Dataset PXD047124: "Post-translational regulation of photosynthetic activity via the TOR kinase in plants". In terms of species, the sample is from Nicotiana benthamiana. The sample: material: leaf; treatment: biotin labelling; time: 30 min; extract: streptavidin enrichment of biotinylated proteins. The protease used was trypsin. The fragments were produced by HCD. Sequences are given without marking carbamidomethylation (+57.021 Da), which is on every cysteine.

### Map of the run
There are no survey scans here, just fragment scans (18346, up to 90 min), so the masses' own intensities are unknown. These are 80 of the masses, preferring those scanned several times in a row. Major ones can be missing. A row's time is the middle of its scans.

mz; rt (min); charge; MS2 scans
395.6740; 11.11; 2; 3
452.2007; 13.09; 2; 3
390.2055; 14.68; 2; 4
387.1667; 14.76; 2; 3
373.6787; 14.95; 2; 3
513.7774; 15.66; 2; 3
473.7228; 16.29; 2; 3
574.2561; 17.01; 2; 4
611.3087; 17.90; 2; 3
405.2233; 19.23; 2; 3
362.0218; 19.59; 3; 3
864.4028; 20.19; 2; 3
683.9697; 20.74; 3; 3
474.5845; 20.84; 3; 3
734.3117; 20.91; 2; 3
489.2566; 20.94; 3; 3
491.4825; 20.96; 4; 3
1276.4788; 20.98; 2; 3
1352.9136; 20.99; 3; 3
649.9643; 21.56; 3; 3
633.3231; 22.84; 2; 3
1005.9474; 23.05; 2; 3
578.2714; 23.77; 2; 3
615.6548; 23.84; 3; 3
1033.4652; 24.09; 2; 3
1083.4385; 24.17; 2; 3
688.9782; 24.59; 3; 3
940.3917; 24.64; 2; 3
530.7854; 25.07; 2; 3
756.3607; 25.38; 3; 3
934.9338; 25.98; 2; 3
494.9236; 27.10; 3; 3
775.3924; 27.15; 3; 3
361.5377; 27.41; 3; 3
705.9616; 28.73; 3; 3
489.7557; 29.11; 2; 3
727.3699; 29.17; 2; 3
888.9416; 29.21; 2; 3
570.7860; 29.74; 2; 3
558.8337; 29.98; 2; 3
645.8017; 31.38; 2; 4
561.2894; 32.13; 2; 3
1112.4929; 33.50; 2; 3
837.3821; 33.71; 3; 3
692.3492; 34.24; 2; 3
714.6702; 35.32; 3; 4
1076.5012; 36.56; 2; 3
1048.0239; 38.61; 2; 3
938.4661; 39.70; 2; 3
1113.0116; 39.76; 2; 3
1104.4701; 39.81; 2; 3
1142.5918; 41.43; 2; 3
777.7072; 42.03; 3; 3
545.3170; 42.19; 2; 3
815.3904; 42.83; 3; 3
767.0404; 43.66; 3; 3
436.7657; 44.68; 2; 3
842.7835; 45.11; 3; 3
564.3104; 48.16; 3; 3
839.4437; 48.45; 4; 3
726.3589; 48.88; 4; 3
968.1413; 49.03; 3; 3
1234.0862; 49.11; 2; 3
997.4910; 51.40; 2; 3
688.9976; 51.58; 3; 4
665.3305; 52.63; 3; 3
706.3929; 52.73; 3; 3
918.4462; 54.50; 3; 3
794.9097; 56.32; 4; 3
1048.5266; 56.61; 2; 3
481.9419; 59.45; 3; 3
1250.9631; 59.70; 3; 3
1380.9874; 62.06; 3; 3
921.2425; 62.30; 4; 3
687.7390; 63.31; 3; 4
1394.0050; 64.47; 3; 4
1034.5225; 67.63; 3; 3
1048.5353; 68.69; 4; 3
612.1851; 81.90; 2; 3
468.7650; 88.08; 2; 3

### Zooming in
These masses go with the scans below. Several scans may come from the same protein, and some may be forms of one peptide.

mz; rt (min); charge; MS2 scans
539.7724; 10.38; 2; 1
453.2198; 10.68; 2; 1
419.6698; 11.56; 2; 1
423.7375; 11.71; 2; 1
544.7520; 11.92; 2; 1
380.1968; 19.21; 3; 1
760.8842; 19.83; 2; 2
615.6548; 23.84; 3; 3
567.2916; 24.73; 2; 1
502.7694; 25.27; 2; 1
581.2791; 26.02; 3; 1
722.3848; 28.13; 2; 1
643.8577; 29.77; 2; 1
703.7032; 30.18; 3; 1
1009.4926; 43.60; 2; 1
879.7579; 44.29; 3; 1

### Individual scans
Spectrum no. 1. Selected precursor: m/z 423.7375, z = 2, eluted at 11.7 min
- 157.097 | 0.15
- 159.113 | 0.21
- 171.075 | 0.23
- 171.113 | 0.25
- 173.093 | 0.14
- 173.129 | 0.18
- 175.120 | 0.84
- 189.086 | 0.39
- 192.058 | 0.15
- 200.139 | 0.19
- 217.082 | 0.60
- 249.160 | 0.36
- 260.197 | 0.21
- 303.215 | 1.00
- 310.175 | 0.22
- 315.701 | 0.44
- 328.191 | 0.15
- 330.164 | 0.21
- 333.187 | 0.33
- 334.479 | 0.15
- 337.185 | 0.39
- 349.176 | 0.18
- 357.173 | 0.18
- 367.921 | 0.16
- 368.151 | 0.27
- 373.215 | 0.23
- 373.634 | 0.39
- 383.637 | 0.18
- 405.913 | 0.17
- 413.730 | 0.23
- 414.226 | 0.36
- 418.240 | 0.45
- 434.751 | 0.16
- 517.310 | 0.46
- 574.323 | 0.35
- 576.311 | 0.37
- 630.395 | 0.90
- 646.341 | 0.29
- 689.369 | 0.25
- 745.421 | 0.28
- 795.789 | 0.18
Marked peaks:
m/z 303.215: y2
m/z 630.395: y5
m/z 175.120: y1
m/z 217.082: b2
m/z 517.310: y4
m/z 418.240: y3
m/z 315.701: y5++
m/z 189.086: a2
m/z 745.421: y6
m/z 373.215: y6++
m/z 330.164: b3
Top candidate: TDLVDKR, probability 99%
From: Ras-related protein RABH1b (LOC104217961, A0A1U7VXB5, Nicotiana sylvestris)

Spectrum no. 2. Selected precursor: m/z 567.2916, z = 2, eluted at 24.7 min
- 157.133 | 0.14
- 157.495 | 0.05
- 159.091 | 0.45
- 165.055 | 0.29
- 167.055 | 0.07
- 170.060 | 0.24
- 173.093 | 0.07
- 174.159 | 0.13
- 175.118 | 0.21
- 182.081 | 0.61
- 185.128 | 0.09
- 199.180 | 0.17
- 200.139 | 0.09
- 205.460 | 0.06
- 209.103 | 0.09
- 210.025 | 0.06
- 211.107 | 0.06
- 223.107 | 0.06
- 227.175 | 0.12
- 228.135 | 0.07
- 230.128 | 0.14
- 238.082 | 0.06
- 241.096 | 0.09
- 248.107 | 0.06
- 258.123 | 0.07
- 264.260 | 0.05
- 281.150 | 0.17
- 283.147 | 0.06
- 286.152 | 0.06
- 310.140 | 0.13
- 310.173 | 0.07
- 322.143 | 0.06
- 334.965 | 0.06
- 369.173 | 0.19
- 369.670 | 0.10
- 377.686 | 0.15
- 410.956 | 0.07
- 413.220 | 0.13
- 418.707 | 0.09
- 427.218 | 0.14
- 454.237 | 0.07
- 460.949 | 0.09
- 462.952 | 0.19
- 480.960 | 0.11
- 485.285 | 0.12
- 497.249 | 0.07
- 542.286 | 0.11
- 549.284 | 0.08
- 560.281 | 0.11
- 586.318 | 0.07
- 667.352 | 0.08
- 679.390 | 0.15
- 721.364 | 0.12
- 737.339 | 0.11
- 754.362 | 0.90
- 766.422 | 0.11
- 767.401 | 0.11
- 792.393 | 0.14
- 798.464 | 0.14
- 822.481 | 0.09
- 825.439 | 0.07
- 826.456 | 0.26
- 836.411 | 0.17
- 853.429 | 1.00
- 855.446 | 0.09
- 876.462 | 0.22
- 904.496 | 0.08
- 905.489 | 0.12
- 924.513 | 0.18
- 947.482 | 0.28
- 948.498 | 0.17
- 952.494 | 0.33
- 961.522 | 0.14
Marked peaks:
m/z 853.429: b7
m/z 754.362: b6
m/z 182.081: y1
m/z 159.091: W immonium
m/z 952.494: b8
m/z 947.482: y8
m/z 876.462: y7
m/z 369.173: b6-NH3++
m/z 836.411: b7-NH3
m/z 281.150: y2
m/z 377.686: b6++
m/z 230.128: a2
m/z 427.218: b7++
m/z 737.339: b6-NH3
m/z 542.286: b4
m/z 418.707: b7-NH3++
m/z 258.123: b2
m/z 825.439: a7
m/z 497.249: QRPD internal
Top candidate: WAQRPDVVY, probability 99%
From: Co-chaperone protein p23 (LOC104220652, A0A1U7VU22, Nicotiana sylvestris)

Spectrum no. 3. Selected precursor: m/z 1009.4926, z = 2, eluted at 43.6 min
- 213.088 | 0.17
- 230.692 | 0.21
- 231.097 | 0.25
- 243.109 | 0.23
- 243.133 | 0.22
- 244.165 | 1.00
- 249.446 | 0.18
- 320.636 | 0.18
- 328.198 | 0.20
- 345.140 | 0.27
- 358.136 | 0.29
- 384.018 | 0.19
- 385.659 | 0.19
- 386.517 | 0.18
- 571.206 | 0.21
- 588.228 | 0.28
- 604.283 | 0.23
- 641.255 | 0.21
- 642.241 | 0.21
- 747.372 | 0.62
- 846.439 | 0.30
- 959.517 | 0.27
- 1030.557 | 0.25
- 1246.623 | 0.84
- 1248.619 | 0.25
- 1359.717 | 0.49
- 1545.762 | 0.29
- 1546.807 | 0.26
Marked peaks:
m/z 244.165: y2
m/z 1246.623: y12
m/z 747.372: y7
m/z 1359.717: y13
m/z 846.439: y8
m/z 358.136: NQD internal
m/z 588.228: b5
m/z 345.140: b3
m/z 959.517: y9
m/z 231.097: b2
m/z 1030.557: y10
m/z 243.109: NQ internal
m/z 571.206: b5-NH3
m/z 642.241: b6-NH3
m/z 641.255: b6-H2O
m/z 213.088: b2-H2O
Top candidate: TENQDAIDTAIVGMLSDPK, probability 99%
From: Plasma membrane ATPase 2 (LOC107765797, A0AC58TS03, Nicotiana tabacum)

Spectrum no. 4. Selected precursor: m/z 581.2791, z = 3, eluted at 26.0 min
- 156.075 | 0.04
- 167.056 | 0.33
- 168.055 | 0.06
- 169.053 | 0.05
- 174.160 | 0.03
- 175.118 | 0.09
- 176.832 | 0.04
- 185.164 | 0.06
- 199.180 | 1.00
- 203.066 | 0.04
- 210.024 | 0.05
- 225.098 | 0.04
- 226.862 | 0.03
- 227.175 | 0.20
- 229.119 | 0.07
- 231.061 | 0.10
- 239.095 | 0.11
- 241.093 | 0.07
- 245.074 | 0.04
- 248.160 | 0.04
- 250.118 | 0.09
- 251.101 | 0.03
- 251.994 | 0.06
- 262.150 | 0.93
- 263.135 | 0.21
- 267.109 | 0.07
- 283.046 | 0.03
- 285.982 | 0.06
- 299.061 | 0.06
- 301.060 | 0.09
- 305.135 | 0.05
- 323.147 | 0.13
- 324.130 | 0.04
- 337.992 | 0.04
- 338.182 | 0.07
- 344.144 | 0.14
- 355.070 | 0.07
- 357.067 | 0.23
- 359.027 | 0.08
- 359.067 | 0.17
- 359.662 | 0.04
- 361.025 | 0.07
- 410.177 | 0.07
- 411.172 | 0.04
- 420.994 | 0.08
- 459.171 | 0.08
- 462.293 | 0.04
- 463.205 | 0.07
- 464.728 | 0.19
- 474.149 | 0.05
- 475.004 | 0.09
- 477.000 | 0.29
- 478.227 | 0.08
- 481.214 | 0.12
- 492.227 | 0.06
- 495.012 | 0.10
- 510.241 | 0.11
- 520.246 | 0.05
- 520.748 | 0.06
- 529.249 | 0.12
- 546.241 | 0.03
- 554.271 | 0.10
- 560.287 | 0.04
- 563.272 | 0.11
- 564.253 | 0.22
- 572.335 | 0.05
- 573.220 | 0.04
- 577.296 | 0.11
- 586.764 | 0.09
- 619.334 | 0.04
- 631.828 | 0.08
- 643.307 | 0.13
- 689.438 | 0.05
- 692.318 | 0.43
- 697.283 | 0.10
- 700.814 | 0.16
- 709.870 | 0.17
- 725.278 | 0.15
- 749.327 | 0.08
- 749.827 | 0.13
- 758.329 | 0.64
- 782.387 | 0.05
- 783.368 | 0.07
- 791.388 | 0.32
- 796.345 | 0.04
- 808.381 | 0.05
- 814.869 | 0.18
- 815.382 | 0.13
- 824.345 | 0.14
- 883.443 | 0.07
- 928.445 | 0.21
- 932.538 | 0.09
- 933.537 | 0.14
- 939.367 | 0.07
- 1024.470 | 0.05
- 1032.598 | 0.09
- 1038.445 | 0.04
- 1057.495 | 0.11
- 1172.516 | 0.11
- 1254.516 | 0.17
Marked peaks:
m/z 199.180: a2
m/z 262.150: y2
m/z 758.329: y13++
m/z 692.318: y6
m/z 791.388: y7
m/z 928.445: y8
m/z 227.175: b2
m/z 464.728: y8++
m/z 814.869: y14++
m/z 700.814: y12++
m/z 344.144: IDD internal
m/z 643.307: y11++
m/z 749.827: y13-NH3++
m/z 529.249: y9++
m/z 577.296: y5
m/z 1172.516: y10
m/z 1057.495: y9
m/z 231.061: DD internal
m/z 175.118: y1
m/z 586.764: y10++
m/z 478.227: y4
m/z 459.171: DDLD internal
m/z 749.327: y13-H2O++
m/z 229.119: ID internal
m/z 267.109: EH internal
m/z 520.748: y9-H2O++ 13C
m/z 520.246: y9-H2O++
m/z 245.074: DE internal
m/z 203.066: DS internal
Top candidate: LIDDLDEHVDVTDSR, probability 99%
From: Syntaxin-51-like isoform X1 (LOC104216719, A0A1U7VJM8, Nicotiana sylvestris)

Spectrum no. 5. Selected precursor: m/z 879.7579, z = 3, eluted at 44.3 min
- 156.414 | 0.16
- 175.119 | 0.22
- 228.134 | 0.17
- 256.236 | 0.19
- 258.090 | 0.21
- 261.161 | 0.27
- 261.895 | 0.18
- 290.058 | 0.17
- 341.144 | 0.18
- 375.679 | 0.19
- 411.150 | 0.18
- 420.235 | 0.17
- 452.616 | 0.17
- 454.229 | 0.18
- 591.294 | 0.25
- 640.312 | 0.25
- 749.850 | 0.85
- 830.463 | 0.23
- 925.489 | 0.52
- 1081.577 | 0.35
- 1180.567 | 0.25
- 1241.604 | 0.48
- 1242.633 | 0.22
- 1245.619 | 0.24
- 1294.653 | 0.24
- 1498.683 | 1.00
Marked peaks:
m/z 1498.683: y12
m/z 749.850: y12++
m/z 925.489: y7
m/z 1241.604: y10
m/z 1081.577: y9
m/z 261.161: b2
m/z 175.119: y1
m/z 258.090: PC internal
m/z 228.134: VQ internal
Top candidate: FITSEYAVQVPCCGVYNVNLFR via the M+1 peak, probability 85%
From: Amino acid permease 6-like (LOC104240438, A0A1U7Y2W1, Nicotiana sylvestris)

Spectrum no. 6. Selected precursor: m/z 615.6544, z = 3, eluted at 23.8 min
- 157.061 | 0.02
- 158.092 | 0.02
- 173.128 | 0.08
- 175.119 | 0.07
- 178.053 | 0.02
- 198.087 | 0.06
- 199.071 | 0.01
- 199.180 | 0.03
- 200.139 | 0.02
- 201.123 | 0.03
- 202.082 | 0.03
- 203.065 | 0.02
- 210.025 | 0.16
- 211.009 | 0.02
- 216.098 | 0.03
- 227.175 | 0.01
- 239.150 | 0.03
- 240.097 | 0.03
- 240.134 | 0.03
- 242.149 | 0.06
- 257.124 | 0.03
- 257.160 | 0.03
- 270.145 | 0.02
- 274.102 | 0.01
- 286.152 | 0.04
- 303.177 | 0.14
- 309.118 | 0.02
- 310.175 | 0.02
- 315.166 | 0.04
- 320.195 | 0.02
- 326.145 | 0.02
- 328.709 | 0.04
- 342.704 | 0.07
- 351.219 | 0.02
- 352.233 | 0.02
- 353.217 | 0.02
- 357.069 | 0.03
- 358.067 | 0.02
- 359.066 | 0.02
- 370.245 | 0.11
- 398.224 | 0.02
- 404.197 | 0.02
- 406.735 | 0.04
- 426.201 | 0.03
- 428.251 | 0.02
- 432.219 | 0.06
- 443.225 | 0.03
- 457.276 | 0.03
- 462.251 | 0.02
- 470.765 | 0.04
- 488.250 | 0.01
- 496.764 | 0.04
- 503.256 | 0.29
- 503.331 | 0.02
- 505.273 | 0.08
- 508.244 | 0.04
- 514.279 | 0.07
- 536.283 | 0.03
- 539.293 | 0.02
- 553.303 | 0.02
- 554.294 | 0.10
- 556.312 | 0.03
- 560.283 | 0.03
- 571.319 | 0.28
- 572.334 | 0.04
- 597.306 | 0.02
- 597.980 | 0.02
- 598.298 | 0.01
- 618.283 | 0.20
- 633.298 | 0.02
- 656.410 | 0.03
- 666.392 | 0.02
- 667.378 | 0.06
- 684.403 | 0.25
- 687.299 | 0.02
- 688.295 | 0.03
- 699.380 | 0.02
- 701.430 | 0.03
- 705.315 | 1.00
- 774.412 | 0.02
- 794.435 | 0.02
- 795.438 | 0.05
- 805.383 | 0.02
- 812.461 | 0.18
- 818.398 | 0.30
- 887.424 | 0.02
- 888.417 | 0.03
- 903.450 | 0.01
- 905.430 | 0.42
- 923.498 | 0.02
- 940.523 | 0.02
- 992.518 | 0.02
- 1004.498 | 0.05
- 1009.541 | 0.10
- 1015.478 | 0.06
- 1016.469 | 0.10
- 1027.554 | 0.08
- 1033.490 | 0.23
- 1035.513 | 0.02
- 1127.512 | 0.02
Marked peaks:
m/z 705.315: y6
m/z 905.430: y8
m/z 818.398: y7
m/z 503.256: y4
m/z 571.319: b5
m/z 684.403: b6
m/z 1033.490: y9
m/z 618.283: y5
m/z 812.461: b7
m/z 303.177: y2
m/z 370.245: b3
m/z 1016.469: y9-NH3
m/z 1009.541: b9-H2O
m/z 554.294: b5-NH3
m/z 1027.554: b9
m/z 173.128: IS-CO internal
m/z 505.273: b9-H2O++
m/z 342.704: b6++
m/z 514.279: b9++
m/z 175.119: y1
m/z 667.378: b6-NH3
m/z 242.149: QI internal
m/z 198.087: QS-H2O internal
m/z 432.219: y3
m/z 1015.478: y9-H2O
m/z 795.438: b7-NH3
m/z 315.166: ISN internal
m/z 508.244: y9-H2O++
m/z 406.735: b7++
m/z 286.152: y2-NH3
m/z 470.765: b8++
m/z 239.150: b2-H2O
m/z 201.123: IS internal
m/z 443.225: QISN internal
m/z 656.410: a6
m/z 688.295: y6-NH3
m/z 257.160: b2
m/z 240.134: b2-NH3
m/z 216.098: QS internal
m/z 257.124: QQ internal
m/z 457.276: b4
m/z 202.082: SN internal
m/z 940.523: b8
m/z 462.251: b8-NH3++
m/z 887.424: y8-H2O
m/z 428.251: ISNL internal
m/z 687.299: y6-H2O
m/z 398.224: b7-NH3++
m/z 203.065: SD internal
m/z 353.217: b3-NH3
m/z 923.498: b8-NH3
m/z 666.392: b6-H2O
m/z 352.233: b3-H2O
m/z 553.303: b5-H2O
m/z 158.092: y1-NH3
m/z 274.102: SDA internal
Top candidate: KQISNLQQSISDAEQR, probability 99%
From: Keratin, type II cytoskeletal 1 (KRT1, P04264, Homo sapiens) (or a close relative), a common contaminant

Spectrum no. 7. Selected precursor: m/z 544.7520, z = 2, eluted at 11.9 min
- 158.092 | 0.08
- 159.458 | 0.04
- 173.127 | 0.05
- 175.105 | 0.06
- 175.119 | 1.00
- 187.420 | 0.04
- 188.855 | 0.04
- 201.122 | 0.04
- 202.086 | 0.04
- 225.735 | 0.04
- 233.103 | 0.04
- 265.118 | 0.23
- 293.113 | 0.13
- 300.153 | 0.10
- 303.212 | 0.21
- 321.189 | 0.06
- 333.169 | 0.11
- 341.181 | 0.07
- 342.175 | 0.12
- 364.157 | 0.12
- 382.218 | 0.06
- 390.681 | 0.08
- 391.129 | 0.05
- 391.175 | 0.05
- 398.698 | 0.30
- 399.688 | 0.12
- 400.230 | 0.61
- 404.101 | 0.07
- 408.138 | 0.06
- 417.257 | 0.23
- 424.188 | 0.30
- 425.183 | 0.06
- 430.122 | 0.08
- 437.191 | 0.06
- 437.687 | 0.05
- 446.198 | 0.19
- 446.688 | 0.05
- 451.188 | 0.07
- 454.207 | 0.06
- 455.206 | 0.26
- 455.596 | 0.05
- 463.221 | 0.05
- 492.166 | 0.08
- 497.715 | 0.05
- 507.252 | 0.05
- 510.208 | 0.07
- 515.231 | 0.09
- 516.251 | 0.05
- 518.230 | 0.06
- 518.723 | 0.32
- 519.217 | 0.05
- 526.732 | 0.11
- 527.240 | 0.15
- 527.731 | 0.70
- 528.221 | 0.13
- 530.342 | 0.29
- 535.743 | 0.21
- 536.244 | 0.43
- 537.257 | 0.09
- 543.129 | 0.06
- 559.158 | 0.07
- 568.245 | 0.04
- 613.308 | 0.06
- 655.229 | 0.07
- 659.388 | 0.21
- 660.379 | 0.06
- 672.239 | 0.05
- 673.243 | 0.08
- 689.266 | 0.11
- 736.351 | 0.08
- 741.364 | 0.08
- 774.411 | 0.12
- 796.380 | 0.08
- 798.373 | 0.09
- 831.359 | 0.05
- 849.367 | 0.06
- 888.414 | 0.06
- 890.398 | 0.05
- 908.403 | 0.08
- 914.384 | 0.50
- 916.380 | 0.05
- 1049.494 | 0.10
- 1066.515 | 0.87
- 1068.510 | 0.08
Marked peaks:
m/z 175.119: y1
m/z 400.230: y3-NH3
m/z 914.384: b7
m/z 536.244: p-NH3++
m/z 398.698: y6++
m/z 530.342: y4
m/z 417.257: y3
m/z 265.118: a2
m/z 535.743: p-H2O++
m/z 659.388: y5
m/z 303.212: y2
m/z 293.113: b2
m/z 430.122: b3
m/z 158.092: y1-NH3
m/z 908.403: y7-NH3
m/z 796.380: y6
m/z 559.158: b4
m/z 454.207: y7-H2O++
m/z 321.189: y5-H2O++
m/z 672.239: b5
m/z 463.221: y7++
Top candidate: YEDEINKR plus a sodium ion in place of a proton (+21.982 Da), site not determined, probability 90%
From: Keratin, type II cytoskeletal 1 (KRT1, P04264, Homo sapiens) (or a close relative), a common contaminant

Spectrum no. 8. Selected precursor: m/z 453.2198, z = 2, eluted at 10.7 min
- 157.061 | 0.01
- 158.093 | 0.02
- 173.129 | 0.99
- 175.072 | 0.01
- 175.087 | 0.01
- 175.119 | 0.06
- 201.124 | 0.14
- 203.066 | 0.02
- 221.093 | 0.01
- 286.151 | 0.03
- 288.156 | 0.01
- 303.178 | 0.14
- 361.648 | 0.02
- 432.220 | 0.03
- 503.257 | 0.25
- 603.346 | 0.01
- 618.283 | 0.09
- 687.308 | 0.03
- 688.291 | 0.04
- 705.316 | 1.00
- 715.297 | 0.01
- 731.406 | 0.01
Against scan 6, this peptide measures about 939.52 Da lighter. Shared peaks include scan 6's y1, y2, y3, y4, y5 and y6.
Marked peaks:
m/z 705.316: y6
m/z 173.129: a2
m/z 503.257: y4
m/z 201.124: b2
m/z 303.178: y2
m/z 618.283: y5
m/z 175.119: y1
m/z 688.291: y6-NH3
m/z 432.220: y3
m/z 286.151: y2-NH3
m/z 687.308: y6-H2O
m/z 158.093: y1-NH3
m/z 203.066: SD internal
m/z 288.156: b3
m/z 175.072: SD-CO internal
Top candidate: SISDAEQR, probability 99%
From: Keratin, type II cytoskeletal 1 (KRT1, P04264, Homo sapiens) (or a close relative), a common contaminant

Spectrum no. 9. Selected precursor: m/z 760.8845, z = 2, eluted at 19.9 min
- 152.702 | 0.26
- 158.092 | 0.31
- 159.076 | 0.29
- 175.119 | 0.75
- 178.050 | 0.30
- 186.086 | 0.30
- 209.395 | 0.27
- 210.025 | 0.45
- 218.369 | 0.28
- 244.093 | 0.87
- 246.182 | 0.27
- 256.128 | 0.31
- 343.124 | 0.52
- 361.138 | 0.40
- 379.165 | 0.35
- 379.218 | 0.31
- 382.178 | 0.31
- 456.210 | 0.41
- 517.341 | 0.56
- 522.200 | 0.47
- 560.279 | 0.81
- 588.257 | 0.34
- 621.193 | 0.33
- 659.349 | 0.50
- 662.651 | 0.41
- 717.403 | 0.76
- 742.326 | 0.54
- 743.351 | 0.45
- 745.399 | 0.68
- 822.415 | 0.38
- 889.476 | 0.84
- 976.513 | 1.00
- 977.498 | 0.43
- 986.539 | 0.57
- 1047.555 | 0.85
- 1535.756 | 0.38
Marked peaks: none
Top candidate: unknown

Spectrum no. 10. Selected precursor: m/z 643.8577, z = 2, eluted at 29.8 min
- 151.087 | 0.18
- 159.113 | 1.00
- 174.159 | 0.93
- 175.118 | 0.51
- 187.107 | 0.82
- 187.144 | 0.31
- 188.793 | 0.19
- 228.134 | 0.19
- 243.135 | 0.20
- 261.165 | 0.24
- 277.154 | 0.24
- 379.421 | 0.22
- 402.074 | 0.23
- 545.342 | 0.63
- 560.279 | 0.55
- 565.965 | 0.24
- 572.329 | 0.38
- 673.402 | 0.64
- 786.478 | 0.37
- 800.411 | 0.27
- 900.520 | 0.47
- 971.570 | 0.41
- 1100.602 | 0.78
Marked peaks:
m/z 159.113: a2
m/z 187.107: b2
m/z 1100.602: y10
m/z 673.402: y6
m/z 545.342: y5
m/z 175.118: y1
m/z 900.520: y8
m/z 971.570: y9
m/z 786.478: y7
m/z 228.134: NL internal
Top candidate: SVEANLQGLVTR, probability 99%
From: Peroxisomal fatty acid beta-oxidation multifunctional protein AIM1-like (LOC104235287, A0A1U7XCC7, Nicotiana sylvestris)

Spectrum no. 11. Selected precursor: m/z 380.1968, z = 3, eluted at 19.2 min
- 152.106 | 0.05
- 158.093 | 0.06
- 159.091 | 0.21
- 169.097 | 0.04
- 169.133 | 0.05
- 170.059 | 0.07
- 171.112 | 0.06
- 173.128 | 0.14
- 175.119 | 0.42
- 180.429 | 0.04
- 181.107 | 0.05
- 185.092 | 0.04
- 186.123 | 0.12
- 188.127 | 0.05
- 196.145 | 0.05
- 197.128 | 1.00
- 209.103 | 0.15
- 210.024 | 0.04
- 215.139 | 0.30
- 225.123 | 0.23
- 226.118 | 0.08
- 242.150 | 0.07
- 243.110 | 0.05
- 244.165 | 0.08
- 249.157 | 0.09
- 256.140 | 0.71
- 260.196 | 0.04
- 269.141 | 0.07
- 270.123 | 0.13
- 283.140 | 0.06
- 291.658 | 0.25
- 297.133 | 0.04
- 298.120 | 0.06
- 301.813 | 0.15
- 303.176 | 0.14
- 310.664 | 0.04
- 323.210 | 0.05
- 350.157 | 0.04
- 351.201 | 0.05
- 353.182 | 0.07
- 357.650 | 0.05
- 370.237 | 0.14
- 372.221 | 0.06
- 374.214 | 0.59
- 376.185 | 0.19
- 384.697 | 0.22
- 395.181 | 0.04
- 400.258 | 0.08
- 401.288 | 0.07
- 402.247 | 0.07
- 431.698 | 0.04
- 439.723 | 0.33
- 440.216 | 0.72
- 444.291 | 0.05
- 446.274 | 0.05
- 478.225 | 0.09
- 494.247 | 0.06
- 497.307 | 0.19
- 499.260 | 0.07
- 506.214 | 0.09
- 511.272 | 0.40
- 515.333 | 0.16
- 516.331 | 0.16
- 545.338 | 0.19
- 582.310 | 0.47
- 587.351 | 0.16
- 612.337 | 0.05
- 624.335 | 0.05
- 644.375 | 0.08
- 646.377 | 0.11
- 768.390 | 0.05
Marked peaks:
m/z 440.216: y7-NH3++
m/z 256.140: y4++
m/z 374.214: y3
m/z 582.310: y5
m/z 175.119: y1
m/z 511.272: y4
m/z 215.139: a2
m/z 291.658: y5++
m/z 225.123: b2-H2O
m/z 384.697: y6++
m/z 159.091: W immonium
m/z 376.185: y6-NH3++
m/z 209.103: AH internal
m/z 303.176: y2
m/z 242.150: LQ internal
m/z 353.182: b3-H2O
m/z 494.247: y4-NH3
m/z 158.093: y1-NH3
m/z 768.390: y6
m/z 181.107: AH-CO internal
m/z 395.181: WAH internal
Top candidate: ELQWAHAQR, probability 99%
From: Plasma membrane ATPase 2 (LOC107765797, A0AC58TS03, Nicotiana tabacum)

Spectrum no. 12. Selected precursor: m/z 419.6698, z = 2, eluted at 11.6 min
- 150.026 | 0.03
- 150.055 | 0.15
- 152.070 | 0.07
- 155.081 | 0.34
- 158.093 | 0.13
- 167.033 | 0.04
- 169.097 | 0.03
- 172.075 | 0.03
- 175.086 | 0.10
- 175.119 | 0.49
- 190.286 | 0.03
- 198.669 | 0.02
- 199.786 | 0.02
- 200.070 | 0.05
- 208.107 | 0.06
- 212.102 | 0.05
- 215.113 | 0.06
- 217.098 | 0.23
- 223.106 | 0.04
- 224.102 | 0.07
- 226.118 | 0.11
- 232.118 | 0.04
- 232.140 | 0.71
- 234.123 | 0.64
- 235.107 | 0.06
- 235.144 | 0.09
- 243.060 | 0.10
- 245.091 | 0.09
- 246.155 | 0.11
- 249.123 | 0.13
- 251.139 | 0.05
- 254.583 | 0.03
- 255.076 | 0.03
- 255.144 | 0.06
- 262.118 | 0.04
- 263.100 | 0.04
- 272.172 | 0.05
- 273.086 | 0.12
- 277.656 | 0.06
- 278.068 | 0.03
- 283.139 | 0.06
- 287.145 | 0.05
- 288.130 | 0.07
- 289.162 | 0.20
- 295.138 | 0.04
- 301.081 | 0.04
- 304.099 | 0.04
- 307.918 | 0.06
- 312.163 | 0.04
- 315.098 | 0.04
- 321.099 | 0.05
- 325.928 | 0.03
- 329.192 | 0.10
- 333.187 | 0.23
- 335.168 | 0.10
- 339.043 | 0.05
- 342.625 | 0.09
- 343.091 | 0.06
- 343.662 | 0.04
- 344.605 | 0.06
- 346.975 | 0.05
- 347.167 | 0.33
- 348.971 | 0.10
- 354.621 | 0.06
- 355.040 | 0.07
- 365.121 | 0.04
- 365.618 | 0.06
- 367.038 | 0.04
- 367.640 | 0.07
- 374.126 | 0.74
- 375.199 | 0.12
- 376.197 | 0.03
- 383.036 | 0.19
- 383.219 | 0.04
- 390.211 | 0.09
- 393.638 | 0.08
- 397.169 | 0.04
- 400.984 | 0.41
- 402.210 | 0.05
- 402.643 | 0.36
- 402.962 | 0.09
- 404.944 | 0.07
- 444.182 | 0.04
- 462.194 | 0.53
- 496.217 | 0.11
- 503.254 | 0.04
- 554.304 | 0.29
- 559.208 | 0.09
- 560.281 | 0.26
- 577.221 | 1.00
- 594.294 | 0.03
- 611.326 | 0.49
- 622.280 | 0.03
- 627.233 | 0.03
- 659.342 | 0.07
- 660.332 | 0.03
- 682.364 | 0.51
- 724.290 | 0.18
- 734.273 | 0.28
Marked peaks:
m/z 577.221: y5
m/z 232.140: y2
m/z 234.123: a2
m/z 462.194: y4
m/z 175.119: y1
m/z 347.167: y3
m/z 724.290: y6
m/z 158.093: y1-NH3
m/z 245.091: b2-NH3
m/z 559.208: y5-H2O
m/z 215.113: y2-NH3
m/z 444.182: y4-H2O
m/z 262.118: b2
Top candidate: NFDDDGR, probability 99%
From: Amino acid permease 6-like (LOC104240438, A0A1U7Y2W1, Nicotiana sylvestris)

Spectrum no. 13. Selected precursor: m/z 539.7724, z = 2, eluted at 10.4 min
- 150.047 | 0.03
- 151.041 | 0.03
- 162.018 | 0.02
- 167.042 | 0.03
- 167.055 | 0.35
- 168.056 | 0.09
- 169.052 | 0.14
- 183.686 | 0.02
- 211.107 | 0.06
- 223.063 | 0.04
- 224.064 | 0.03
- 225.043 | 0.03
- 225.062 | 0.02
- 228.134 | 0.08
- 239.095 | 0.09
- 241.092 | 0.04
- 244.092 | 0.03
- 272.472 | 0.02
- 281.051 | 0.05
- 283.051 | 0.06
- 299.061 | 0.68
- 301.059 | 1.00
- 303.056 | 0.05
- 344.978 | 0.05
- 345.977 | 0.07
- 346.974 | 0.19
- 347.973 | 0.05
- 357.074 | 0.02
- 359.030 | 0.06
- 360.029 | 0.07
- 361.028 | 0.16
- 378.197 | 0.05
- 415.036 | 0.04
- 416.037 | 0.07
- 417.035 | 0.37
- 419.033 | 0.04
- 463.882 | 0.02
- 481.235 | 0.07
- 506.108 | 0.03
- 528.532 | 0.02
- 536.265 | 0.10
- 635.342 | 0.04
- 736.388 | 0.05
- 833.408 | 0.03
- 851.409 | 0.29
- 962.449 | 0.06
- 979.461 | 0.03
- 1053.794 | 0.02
Marked peaks:
m/z 851.409: y9
m/z 536.265: y6
m/z 228.134: b2
m/z 481.235: y10-H2O++
m/z 962.449: y10-NH3
m/z 211.107: b2-NH3
m/z 736.388: y8
m/z 378.197: y4
m/z 635.342: y7
m/z 833.408: y9-H2O
m/z 979.461: y10
Top candidate: VQDTVSASGSK, probability 99%
From: Clathrin interactor EPSIN 1-like isoform X1 (LOC104231032, A0A1U7WY67, Nicotiana sylvestris)

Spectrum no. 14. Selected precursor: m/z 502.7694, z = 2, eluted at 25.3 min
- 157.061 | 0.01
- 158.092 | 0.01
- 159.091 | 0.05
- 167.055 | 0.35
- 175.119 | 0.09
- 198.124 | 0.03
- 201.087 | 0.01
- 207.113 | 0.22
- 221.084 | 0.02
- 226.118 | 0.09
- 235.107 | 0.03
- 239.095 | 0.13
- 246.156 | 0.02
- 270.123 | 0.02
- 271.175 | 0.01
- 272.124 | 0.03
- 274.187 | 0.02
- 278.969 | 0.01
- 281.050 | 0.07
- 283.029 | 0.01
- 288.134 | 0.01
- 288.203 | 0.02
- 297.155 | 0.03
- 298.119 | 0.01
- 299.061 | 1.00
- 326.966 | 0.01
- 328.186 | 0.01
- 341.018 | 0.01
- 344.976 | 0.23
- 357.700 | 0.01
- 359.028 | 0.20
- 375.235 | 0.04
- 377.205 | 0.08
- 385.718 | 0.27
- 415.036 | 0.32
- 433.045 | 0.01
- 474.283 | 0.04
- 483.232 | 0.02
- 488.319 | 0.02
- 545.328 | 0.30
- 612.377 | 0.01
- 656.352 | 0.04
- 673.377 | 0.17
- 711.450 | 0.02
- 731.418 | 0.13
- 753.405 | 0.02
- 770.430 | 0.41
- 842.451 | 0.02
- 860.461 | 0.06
Marked peaks:
m/z 770.430: y6
m/z 385.718: y6++
m/z 207.113: a2
m/z 673.377: y5
m/z 175.119: y1
m/z 377.205: y6-NH3++
m/z 159.091: W immonium
m/z 474.283: y3
m/z 656.352: y5-NH3
m/z 297.155: PQA internal
m/z 235.107: b2
m/z 753.405: y6-NH3
m/z 483.232: PQAW internal
m/z 288.203: y2
m/z 158.092: y1-NH3
m/z 271.175: y2-NH3
Top candidate: AYPQAWIR, probability 99%
From: Ribulose bisphosphate carboxylase small subunit, chloroplastic 1 (RBCS1, P69250, Nicotiana sylvestris) (or a close relative)

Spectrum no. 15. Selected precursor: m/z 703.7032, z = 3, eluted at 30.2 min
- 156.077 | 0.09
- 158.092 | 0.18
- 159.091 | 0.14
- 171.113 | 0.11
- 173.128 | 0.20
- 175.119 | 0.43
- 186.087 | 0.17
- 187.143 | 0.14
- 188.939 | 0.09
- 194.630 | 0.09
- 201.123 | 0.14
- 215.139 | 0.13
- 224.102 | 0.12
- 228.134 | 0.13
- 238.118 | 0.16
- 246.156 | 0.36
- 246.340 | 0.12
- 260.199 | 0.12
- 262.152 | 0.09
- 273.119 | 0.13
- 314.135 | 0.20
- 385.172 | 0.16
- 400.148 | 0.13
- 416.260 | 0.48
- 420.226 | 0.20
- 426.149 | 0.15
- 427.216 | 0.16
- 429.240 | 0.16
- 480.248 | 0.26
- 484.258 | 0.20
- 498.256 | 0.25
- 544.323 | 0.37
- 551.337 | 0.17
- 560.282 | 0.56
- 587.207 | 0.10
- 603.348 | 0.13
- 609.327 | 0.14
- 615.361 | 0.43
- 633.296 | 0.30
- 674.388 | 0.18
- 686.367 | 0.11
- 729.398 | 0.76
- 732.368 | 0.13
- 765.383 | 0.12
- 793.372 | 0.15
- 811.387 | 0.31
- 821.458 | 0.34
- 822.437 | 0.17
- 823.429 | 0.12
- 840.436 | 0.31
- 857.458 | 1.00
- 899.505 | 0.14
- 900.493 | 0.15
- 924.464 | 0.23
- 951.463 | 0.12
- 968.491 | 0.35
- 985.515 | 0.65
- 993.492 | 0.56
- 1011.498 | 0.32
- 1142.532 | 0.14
Marked peaks:
m/z 857.458: y8
m/z 729.398: y7
m/z 985.515: y9
m/z 993.492: b10-H2O
m/z 416.260: y4
m/z 175.119: y1
m/z 615.361: y6
m/z 544.323: y5
m/z 246.156: y2
m/z 968.491: y9-NH3
m/z 1011.498: b10
m/z 811.387: b8
m/z 840.436: y8-NH3
m/z 480.248: b5-H2O
m/z 498.256: b5
m/z 924.464: b9
m/z 314.135: EPS internal
m/z 173.128: LS-CO internal
m/z 158.092: y1-NH3
m/z 186.087: NA internal
m/z 385.172: GPTE internal
m/z 427.216: PSEL internal
m/z 429.240: y8++
m/z 793.372: b8-H2O
m/z 201.123: LS internal
m/z 171.113: b2
Top candidate: IGPTEPSELSIQQNAQGLAR, probability 99%
From: Fructose-bisphosphate aldolase (LOC104245697, A0A1U7YCG5, Nicotiana sylvestris)

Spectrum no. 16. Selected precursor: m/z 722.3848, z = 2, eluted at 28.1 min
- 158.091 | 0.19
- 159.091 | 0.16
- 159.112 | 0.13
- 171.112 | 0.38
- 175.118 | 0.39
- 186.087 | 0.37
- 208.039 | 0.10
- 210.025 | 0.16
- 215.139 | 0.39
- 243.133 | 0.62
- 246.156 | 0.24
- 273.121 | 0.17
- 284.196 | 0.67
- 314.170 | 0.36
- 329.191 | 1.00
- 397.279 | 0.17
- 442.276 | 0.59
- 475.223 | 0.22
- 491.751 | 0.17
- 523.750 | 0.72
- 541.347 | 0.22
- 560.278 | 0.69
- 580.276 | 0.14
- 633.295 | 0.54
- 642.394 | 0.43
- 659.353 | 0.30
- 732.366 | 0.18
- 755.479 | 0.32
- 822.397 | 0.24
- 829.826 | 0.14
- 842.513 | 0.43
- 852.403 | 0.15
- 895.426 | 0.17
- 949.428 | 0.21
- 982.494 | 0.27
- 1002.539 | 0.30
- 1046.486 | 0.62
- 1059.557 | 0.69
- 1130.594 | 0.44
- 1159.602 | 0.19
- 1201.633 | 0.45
Marked peaks:
m/z 329.191: y3
m/z 1059.557: y10
m/z 243.133: b2
m/z 442.276: y4
m/z 1201.633: y12
m/z 1130.594: y11
m/z 642.394: y6
m/z 842.513: y8
m/z 215.139: a2
m/z 175.118: y1
m/z 314.170: b3
m/z 755.479: y7
m/z 1002.539: y9
m/z 541.347: y5
m/z 158.091: y1-NH3
Top candidate: LEAAGCSLTVLPGR, probability 99%
From: 50S ribosomal protein L15, chloroplastic (LOC104248610, A0A1U7YWT3, Nicotiana sylvestris)

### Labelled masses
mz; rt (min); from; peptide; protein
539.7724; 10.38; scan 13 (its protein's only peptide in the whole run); VQDTVSASGSK; Clathrin interactor EPSIN 1-like isoform X1 (A0A1U7WY67) (rests on one peptide)
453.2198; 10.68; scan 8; SISDAEQR; KRT1 of Homo sapiens (or a close relative), a contaminant
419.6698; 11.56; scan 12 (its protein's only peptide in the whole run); NFDDDGR; Amino acid permease 6-like (A0A1U7Y2W1) (rests on one peptide)
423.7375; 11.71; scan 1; TDLVDKR; Ras-related protein RABH1b (A0A1U7VXB5)
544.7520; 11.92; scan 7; YEDEINKR and a sodium ion in place of a proton (+21.982 Da), position not fixed by the fragments; KRT1 of Homo sapiens (or a close relative), a contaminant
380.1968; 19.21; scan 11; ELQWAHAQR; Plasma membrane ATPase 2 (A0AC58TS03)
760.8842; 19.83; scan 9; not assigned; -
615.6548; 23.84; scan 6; KQISNLQQSISDAEQR; KRT1 of Homo sapiens (or a close relative), a contaminant
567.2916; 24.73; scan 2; WAQRPDVVY; Co-chaperone protein p23 (A0A1U7VU22)
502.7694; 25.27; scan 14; AYPQAWIR; RBCS1 (or a close relative)
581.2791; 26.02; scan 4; LIDDLDEHVDVTDSR; Syntaxin-51-like isoform X1 (A0A1U7VJM8)
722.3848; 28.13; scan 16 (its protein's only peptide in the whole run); LEAAGCSLTVLPGR; 50S ribosomal protein L15, chloroplastic (A0A1U7YWT3) (rests on one peptide)
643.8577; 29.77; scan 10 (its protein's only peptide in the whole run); SVEANLQGLVTR; Peroxisomal fatty acid beta-oxidation multifunctional protein AIM1-like (A0A1U7XCC7) (rests on one peptide)
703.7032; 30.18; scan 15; IGPTEPSELSIQQNAQGLAR; Fructose-bisphosphate aldolase (A0A1U7YCG5)
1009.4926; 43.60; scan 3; TENQDAIDTAIVGMLSDPK; Plasma membrane ATPase 2 (A0AC58TS03)
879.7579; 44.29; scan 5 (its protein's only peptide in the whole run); FITSEYAVQVPCCGVYNVNLFR via the M+1 peak; Amino acid permease 6-like (A0A1U7Y2W1) (rests on one peptide)

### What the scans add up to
- Scans 3 and 11: 2 peptides of Plasma membrane ATPase 2 (LOC107765797, A0AC58TS03, Nicotiana tabacum). These scans cover residues 372-390 and 880-888 of its 956 residues.
- Scans 5 and 12: 2 peptides of Amino acid permease 6-like (LOC104240438, A0A1U7Y2W1, Nicotiana sylvestris). These scans cover residues 24-30 and 363-384 of its 481 residues.
- Scans 6, 7 and 8: 3 peptides of Keratin, type II cytoskeletal 1 (KRT1, P04264, Homo sapiens), a common contaminant. These scans cover residues 270-277 and 417-432 of its 644 residues.